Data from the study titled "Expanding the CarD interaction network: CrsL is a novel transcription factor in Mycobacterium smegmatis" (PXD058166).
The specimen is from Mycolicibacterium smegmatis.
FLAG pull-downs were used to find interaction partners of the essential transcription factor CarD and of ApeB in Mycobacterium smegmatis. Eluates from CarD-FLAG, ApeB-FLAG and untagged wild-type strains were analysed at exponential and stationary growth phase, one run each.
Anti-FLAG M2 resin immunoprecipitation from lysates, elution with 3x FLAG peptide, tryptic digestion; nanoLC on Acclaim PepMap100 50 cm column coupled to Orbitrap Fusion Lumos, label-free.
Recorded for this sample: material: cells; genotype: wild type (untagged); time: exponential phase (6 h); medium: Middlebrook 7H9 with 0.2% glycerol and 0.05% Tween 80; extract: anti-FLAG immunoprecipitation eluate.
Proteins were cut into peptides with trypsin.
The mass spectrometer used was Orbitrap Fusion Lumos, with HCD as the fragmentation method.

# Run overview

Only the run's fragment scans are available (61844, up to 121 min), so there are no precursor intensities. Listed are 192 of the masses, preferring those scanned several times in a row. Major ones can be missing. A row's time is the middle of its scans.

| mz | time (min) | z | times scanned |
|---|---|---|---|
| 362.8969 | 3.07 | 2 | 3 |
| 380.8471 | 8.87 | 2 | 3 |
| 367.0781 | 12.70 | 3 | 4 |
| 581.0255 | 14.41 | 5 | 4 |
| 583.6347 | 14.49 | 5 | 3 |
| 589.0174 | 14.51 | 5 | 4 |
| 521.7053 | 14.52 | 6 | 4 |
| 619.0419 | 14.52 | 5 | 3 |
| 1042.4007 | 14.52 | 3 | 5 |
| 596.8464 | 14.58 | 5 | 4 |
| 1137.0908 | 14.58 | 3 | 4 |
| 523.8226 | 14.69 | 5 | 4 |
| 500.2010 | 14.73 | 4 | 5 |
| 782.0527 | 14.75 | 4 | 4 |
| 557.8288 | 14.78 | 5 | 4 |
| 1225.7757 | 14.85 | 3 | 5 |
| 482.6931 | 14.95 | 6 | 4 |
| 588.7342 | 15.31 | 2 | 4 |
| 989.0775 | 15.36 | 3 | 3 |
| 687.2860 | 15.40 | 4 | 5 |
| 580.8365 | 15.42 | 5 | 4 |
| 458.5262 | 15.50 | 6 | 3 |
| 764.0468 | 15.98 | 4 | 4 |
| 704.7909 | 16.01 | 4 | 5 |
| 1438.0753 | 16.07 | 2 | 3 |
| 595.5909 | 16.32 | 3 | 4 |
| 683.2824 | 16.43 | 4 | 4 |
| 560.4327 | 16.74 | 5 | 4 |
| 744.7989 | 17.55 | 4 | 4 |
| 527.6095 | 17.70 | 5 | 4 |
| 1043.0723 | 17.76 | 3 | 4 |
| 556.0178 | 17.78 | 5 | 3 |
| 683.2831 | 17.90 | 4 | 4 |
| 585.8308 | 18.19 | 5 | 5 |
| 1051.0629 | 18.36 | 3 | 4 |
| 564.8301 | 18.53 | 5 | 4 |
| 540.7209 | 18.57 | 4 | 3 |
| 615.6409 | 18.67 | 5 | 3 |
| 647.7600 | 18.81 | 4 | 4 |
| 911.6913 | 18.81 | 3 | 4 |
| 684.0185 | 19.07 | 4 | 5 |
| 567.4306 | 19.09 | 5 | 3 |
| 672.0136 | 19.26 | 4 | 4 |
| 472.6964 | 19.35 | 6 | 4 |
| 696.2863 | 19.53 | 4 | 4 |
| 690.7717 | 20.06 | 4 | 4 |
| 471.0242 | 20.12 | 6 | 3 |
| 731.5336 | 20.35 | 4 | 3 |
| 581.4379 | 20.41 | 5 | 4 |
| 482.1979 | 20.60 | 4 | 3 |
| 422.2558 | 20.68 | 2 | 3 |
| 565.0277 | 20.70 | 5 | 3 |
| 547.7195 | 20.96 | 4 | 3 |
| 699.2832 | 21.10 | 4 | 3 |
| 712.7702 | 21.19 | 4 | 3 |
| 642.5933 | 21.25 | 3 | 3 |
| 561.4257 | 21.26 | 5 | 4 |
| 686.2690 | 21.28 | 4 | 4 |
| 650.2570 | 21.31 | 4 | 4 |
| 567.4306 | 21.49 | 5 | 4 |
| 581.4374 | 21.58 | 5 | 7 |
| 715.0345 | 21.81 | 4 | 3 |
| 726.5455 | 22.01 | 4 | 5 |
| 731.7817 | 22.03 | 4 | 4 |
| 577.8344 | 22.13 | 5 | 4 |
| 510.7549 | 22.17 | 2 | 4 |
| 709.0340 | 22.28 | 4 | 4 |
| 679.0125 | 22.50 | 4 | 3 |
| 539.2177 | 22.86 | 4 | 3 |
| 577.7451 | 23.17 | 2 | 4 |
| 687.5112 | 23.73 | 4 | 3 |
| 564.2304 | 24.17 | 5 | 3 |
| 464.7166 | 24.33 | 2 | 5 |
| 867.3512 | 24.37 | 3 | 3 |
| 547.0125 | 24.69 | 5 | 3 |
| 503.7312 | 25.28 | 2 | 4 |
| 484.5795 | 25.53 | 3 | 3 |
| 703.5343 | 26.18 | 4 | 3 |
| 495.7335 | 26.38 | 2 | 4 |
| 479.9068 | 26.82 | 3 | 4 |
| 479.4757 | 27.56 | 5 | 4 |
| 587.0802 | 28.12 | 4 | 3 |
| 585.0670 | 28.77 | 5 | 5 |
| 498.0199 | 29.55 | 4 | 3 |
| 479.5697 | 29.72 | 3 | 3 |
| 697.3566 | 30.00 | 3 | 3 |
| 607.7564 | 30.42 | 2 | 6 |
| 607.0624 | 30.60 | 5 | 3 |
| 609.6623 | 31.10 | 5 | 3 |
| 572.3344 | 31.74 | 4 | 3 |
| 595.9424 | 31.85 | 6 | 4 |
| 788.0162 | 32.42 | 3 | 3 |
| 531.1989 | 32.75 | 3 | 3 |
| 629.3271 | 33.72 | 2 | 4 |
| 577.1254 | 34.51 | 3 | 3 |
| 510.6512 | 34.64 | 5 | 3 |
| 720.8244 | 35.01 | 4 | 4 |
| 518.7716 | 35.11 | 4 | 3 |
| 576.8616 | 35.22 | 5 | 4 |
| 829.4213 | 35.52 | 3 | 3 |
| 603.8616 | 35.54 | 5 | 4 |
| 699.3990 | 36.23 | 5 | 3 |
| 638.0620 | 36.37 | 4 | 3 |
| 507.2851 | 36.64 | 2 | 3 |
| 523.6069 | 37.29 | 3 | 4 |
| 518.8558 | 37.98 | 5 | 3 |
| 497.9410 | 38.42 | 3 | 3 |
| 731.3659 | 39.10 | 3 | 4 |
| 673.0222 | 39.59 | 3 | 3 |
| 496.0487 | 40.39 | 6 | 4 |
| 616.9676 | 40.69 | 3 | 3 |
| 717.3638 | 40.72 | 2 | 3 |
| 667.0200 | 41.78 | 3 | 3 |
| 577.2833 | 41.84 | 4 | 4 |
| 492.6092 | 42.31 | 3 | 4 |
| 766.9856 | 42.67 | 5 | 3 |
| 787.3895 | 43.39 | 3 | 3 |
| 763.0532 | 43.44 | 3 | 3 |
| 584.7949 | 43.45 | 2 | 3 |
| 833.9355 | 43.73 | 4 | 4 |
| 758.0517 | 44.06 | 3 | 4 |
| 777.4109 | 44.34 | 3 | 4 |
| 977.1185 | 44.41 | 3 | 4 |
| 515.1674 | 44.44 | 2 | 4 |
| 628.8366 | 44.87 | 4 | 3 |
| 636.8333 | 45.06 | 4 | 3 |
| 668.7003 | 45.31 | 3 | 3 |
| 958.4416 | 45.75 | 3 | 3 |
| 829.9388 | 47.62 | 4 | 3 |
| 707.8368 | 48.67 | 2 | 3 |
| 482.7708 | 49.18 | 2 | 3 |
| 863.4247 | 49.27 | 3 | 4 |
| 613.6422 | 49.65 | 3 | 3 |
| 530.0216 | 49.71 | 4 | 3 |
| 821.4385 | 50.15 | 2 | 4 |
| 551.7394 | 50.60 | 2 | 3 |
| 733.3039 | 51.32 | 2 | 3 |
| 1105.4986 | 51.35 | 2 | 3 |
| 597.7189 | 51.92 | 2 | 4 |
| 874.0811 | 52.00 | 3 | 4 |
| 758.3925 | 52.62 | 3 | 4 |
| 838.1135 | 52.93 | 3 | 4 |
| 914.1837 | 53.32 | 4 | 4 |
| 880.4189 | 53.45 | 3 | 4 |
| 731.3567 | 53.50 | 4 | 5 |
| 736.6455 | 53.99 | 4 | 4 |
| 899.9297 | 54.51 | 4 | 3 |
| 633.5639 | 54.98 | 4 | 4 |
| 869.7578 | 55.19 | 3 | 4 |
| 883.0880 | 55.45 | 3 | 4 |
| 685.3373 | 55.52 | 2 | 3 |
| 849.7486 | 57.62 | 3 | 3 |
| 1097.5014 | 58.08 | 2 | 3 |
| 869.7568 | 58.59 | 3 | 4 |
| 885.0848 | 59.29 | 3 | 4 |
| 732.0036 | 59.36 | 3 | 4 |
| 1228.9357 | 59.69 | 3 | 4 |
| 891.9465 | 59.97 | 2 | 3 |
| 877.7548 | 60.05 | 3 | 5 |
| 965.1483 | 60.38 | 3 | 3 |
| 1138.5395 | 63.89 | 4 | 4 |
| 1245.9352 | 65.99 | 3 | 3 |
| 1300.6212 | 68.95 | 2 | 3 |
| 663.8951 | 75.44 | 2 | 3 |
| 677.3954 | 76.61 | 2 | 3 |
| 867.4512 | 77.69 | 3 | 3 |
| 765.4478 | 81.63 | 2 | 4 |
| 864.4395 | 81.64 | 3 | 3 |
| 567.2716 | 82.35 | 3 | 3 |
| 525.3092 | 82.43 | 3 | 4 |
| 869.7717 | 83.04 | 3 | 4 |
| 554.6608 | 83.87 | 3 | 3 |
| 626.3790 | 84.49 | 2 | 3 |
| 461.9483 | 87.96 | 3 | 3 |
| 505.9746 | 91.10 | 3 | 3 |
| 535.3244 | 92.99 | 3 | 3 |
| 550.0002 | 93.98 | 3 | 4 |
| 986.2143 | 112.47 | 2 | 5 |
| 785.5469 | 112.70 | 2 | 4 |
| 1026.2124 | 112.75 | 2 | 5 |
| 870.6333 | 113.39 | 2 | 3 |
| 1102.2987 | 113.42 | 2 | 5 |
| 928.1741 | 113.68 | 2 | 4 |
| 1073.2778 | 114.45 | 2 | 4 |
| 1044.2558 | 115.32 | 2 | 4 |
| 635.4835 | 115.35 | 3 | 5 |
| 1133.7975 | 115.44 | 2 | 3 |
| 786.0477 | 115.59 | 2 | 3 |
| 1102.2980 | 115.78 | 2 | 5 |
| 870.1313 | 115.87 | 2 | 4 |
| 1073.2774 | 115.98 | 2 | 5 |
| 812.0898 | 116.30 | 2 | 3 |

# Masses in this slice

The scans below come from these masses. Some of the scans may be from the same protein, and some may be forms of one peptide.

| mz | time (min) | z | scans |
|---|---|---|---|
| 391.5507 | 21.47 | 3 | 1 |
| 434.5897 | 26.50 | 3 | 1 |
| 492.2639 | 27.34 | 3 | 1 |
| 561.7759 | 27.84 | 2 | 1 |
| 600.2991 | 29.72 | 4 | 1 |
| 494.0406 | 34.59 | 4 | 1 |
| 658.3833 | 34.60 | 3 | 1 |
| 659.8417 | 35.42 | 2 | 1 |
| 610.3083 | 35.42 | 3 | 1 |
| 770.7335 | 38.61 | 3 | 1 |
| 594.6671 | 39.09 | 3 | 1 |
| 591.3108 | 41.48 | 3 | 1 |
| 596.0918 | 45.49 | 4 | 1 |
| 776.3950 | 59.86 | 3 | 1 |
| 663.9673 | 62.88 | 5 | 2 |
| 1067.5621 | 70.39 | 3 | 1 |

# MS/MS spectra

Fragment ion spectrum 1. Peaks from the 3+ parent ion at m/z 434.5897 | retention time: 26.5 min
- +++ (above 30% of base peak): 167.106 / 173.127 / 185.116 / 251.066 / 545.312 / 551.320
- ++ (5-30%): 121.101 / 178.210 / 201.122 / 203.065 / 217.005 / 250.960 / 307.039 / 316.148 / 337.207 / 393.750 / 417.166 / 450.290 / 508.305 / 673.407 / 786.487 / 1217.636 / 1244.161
Putative peptide: SLSDLLKGKQGR 90%
Protein: DNA-directed RNA polymerase subunit beta' (rpoC, A0QS66)
Annotated peaks: a2 173.127, b2 201.122, int(SD) 203.065, int(LSD) 316.148, y6^2 337.207, y7^2 393.750, y8^2 450.290, y5 545.312, y10^2 551.320, y6 673.407, y7 786.487

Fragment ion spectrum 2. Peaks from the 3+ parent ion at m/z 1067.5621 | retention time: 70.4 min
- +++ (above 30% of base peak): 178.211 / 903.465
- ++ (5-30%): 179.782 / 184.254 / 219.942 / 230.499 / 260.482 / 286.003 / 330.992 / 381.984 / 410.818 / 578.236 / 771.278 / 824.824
Putative peptide: SMATGKLVDIGEAVGIVAAQSIGEPGTQLTMR 60%
Protein: DNA-directed RNA polymerase subunit beta' (rpoC, A0QS66), if the peptide is right
Annotated peaks: b9 903.465

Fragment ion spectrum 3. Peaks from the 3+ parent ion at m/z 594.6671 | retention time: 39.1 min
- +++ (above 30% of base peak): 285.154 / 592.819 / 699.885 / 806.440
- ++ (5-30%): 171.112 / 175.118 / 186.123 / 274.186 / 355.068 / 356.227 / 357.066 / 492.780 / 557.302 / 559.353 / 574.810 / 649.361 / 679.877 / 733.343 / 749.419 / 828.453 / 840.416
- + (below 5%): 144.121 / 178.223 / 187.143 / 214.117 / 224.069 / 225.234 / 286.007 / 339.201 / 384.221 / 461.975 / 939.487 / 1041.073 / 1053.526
Putative peptide: GINVTLAERGPDGTLIR 99%
Protein: DNA-directed RNA polymerase subunit beta' (rpoC, A0QS66)
Annotated peaks: b2 171.112, y1 175.118, int(NV-CO) 186.123, int(NV) 214.117, b3 285.154, a4 356.227, b4 384.221, y9^2 492.780, y10^2 557.302, y5 559.353, y11^2 592.819, y12^2 649.361, y13^2 699.885, y14^2 749.419, y15^2 806.440, y8 828.453

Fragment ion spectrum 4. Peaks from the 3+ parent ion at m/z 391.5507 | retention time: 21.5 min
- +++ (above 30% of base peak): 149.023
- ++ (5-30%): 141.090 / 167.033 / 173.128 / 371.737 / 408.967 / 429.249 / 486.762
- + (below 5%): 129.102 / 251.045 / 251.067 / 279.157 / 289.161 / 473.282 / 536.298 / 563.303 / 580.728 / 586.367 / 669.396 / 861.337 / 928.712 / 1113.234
Putative peptide: TVDDRIAIGGR 99%
Protein: FAD dependent oxidoreductase (MSMEI_6299, I7FN36)
Annotated peaks: a2 173.128, y3 289.161, y7^2 371.737, y8^2 429.249, y5 473.282, y9^2 486.762, y10^2 536.298, y6 586.367

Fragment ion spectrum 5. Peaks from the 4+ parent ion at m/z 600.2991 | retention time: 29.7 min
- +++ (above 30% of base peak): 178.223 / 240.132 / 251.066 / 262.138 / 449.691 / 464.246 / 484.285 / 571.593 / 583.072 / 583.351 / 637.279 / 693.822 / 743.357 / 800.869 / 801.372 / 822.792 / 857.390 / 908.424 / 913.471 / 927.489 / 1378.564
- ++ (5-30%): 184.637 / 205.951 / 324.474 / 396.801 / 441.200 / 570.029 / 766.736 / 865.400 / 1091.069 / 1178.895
Putative peptide: RLVDVSQDVIVREHDCETER 90%
Protein: DNA-directed RNA polymerase subunit beta' (rpoC, A0QS66)
Annotated peaks: b4 484.285, b5 583.351, y10^2 637.279, y11^2 693.822, y12^2 743.357, y13^2 800.869, y13^2 isotope 801.372, y15^2 908.424, b8 913.471

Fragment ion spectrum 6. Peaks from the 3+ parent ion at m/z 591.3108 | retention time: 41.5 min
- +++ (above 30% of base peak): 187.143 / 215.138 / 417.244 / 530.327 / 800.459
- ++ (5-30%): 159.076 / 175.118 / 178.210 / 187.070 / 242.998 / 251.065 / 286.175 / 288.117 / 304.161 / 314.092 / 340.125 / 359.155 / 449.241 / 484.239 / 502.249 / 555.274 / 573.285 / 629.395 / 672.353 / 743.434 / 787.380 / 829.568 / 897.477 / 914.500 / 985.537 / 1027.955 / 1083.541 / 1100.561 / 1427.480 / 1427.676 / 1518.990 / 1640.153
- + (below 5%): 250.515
Putative peptide: TLATDAVDANGNVIIER 99%
Protein: DNA-directed RNA polymerase subunit beta' (rpoC, A0QS66)
Annotated peaks: int(DA-CO) 159.076, y1 175.118, int(DA) 187.070, a2 187.143, b2 215.138, b3 286.175, int(ATD) 288.117, y2 304.161, int(ATDA) 359.155, y3 417.244, y8-NH3^2 449.241, b5-H2O 484.239, b5 502.249, y4 530.327, b6-H2O 555.274, b6 573.285, y5 629.395, b7 672.353, y6 743.434, b8 787.380, y7 800.459, y8-NH3 897.477, y8 914.500, y9 985.537, y10-NH3 1083.541, y10 1100.561

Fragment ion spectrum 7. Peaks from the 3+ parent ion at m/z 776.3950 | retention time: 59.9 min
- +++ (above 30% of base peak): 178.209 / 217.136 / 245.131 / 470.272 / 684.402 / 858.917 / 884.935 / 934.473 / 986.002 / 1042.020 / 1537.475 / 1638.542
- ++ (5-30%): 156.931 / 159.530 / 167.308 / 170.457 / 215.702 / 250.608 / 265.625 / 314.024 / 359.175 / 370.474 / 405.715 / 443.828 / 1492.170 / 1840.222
Putative peptide: MLNTVNGQISHWFDTLPTPR 90%
Protein: FAD dependent oxidoreductase (MSMEI_6299, I7FN36)
Annotated peaks: a2 217.136, b2 245.131, b3 359.175, y4 470.272, y6 684.402, y15^2 884.935, y16^2 934.473, y18^2 1042.020

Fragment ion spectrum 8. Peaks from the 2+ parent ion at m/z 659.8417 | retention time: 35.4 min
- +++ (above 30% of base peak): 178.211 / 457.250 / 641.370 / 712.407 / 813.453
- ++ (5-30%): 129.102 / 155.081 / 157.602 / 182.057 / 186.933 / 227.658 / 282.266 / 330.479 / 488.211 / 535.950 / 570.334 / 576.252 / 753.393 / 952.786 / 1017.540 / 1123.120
Putative peptide: ATEGFTAALPGQR 99%
Protein: FAD dependent oxidoreductase (MSMEI_6299, I7FN36)
Annotated peaks: b2-H2O 155.081, y4 457.250, b5-H2O 488.211, y5 570.334, y6 641.370, y7 712.407, y8 813.453, y10 1017.540

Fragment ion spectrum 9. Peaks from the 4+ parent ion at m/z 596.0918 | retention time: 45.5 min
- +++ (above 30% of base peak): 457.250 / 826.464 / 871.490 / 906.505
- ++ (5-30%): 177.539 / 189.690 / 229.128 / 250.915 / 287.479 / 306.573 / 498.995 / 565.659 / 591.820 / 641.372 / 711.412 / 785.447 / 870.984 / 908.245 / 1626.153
Putative peptide: GTVRAPIVLRATEGFTAALPGQR 60%
Protein: FAD dependent oxidoreductase (MSMEI_6299, I7FN36), if the peptide is right
Annotated peaks: y4^2 229.128, y4 457.250, y6 641.372, b14^2 711.412, b16-H2O^2 826.464, b17^2 870.984, b17^2 isotope 871.490, b18^2 906.505

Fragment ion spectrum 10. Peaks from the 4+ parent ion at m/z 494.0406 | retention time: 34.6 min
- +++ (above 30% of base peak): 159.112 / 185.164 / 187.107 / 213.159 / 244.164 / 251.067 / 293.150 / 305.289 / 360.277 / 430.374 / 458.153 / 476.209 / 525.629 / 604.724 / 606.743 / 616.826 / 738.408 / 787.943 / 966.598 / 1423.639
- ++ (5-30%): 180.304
Putative peptide: SVIVVGPQLKLHQC[Carbamidomethyl]GLPK 60%
Protein: DNA-directed RNA polymerase subunit beta' (rpoC, A0QS66), if the peptide is right
Annotated peaks: a2 159.112, b2 187.107, y2 244.164, y14^3 525.629, y13^2 738.408, y14^2 787.943

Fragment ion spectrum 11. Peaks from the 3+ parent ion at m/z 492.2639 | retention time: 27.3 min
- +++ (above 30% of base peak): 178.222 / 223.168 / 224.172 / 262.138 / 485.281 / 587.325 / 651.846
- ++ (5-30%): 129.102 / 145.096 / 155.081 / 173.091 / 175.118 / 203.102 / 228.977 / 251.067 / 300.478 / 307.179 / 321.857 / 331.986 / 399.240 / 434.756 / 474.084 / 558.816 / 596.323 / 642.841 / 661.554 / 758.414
Putative peptide: ATEGFTAALPGQRR 99%
Protein: FAD dependent oxidoreductase (MSMEI_6299, I7FN36)
Annotated peaks: a2 145.096, b2-H2O 155.081, b2 173.091, y1 175.118, y5^2 307.179, y7^2 399.240, y8^2 434.756, y9^2 485.281, y10^2 558.816, y11^2 587.325, y5-NH3 596.323, y12-H2O^2 642.841, y12^2 651.846

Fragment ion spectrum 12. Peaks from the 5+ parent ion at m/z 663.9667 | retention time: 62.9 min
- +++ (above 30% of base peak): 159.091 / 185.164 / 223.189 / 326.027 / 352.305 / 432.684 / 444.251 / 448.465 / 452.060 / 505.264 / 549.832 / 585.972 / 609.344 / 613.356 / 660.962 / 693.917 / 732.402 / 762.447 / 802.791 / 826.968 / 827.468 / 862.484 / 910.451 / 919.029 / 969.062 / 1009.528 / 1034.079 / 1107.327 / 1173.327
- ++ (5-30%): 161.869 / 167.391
Putative peptide: QRPQVWDVLEEVIAEHPVLLNRAPTLHR 90%
Protein: DNA-directed RNA polymerase subunit beta' (rpoC, A0QS66)
Annotated peaks: immonium W 159.091, b8^2 505.264, b5 609.344, y12^2 693.917, y13^2 762.447, y21^3 802.791, y14^2 826.968, y14^2 isotope 827.468, y15^2 862.484, b7 910.451, y16^2 919.029, b8 1009.528

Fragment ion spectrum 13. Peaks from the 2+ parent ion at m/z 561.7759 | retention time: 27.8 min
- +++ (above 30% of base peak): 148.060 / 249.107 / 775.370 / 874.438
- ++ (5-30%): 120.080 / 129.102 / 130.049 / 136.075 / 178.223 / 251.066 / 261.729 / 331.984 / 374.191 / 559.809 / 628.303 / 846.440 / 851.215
Putative peptide: LRDQDFVTE 99%
Protein: Transmembrane protein (MSMEI_0821, I7G2I0)
Annotated peaks: immonium F 120.080, y1-H2O 130.049, y1 148.060, y2 249.107, b5 628.303, b6 775.370, a7 846.440, b7 874.438

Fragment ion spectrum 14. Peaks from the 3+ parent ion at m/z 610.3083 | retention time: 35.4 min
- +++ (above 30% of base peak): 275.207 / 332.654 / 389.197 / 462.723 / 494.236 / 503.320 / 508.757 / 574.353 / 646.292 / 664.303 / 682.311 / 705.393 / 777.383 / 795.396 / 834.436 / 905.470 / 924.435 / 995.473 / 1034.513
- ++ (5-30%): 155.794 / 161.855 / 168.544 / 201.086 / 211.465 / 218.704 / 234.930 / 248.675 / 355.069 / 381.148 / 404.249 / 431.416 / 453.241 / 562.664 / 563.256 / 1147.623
Putative peptide: HNELSTLEAEMAVEKK 99%
Protein: DNA-directed RNA polymerase subunit beta' (rpoC, A0QS66)
Annotated peaks: int(EA) 201.086, y2 275.207, b6-H2O^2 332.654, b3 381.148, b7-H2O^2 389.197, y3 404.249, y8^2 453.241, b8^2 462.723, b4 494.236, y4 503.320, y9-H2O^2 508.757, b5-H2O 563.256, y5 574.353, b6-H2O 664.303, b6 682.311, y6 705.393, b7-H2O 777.383, b7 795.396, y7 834.436, y8 905.470, b8 924.435, b9 995.473, y9 1034.513

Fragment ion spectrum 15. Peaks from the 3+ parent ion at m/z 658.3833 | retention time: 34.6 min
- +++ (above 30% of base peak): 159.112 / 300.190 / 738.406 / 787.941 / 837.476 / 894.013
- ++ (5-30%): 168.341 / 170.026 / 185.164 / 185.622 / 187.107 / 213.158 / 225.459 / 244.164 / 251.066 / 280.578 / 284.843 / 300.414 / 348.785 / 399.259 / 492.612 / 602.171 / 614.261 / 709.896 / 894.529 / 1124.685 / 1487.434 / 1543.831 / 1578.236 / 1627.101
Putative peptide: SVIVVGPQLKLHQC[Carbamidomethyl]GLPK 90%
Protein: DNA-directed RNA polymerase subunit beta' (rpoC, A0QS66)
Annotated peaks: a2 159.112, int(VI-CO) 185.164, b2 187.107, int(VI) 213.158, y2 244.164, b3 300.190, b4 399.259, y12^2 709.896, y13^2 738.406, y14^2 787.941, y15^2 837.476, y16^2 894.013

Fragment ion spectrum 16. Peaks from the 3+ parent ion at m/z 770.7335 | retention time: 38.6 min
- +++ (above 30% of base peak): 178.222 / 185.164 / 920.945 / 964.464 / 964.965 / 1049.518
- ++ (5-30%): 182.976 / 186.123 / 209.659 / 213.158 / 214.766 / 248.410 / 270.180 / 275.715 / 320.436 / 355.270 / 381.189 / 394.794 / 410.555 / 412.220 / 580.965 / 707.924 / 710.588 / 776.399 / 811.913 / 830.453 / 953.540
Putative peptide: VIGLSSMAGIAGNRGQTNYATTK 90%
Protein: 3-oxoacyl-acyl-carrier protein reductase FabG4 (fabG4, I7G1P3)
Annotated peaks: a2 185.164, b2 213.158, b3 270.180, y15^2 776.399, y16^2 811.913, y18^2 920.945, y19^2 964.464, y19^2 isotope 964.965, y21^2 1049.518

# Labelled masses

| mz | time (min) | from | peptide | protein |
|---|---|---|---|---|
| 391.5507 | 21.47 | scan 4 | TVDDRIAIGGR | FAD dependent oxidoreductase (I7FN36) |
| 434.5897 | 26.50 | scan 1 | SLSDLLKGKQGR | rpoC |
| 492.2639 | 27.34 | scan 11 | ATEGFTAALPGQRR | FAD dependent oxidoreductase (I7FN36) |
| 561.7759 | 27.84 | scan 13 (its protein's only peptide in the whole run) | LRDQDFVTE | Transmembrane protein (I7G2I0) (rests on one peptide) |
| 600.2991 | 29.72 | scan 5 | RLVDVSQDVIVREHDCETER | rpoC |
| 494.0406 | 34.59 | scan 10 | SVIVVGPQLKLHQC[Carbamidomethyl]GLPK (uncertain) | rpoC, if the peptide is right |
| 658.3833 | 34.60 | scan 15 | SVIVVGPQLKLHQC[Carbamidomethyl]GLPK | rpoC |
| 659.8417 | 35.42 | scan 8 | ATEGFTAALPGQR | FAD dependent oxidoreductase (I7FN36) |
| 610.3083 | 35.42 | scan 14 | HNELSTLEAEMAVEKK | rpoC |
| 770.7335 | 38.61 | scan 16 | VIGLSSMAGIAGNRGQTNYATTK | fabG4 |
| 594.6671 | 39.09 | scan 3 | GINVTLAERGPDGTLIR | rpoC |
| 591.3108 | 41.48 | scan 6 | TLATDAVDANGNVIIER | rpoC |
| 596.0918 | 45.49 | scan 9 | GTVRAPIVLRATEGFTAALPGQR (uncertain) | FAD dependent oxidoreductase (I7FN36), if the peptide is right |
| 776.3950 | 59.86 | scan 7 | MLNTVNGQISHWFDTLPTPR | FAD dependent oxidoreductase (I7FN36) |
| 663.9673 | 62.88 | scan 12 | QRPQVWDVLEEVIAEHPVLLNRAPTLHR | rpoC |
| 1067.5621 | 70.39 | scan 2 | SMATGKLVDIGEAVGIVAAQSIGEPGTQLTMR (uncertain) | rpoC, if the peptide is right |

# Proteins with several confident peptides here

- Scans 1, 3, 5, 6, 12, 14 and 15: 7 peptides of DNA-directed RNA polymerase subunit beta' (rpoC, A0QS66). These scans cover residues 145-160, 401-412, 428-445, 479-506, 875-911 and 923-939 of its 1317 residues. Scans 2 and 10 may belong here too.
- Scans 4, 7, 8 and 11: 4 peptides of FAD dependent oxidoreductase (MSMEI_6299, I7FN36). These scans cover residues 1-20, 233-246 and 290-300 of its 457 residues. Scan 9 may belong here too.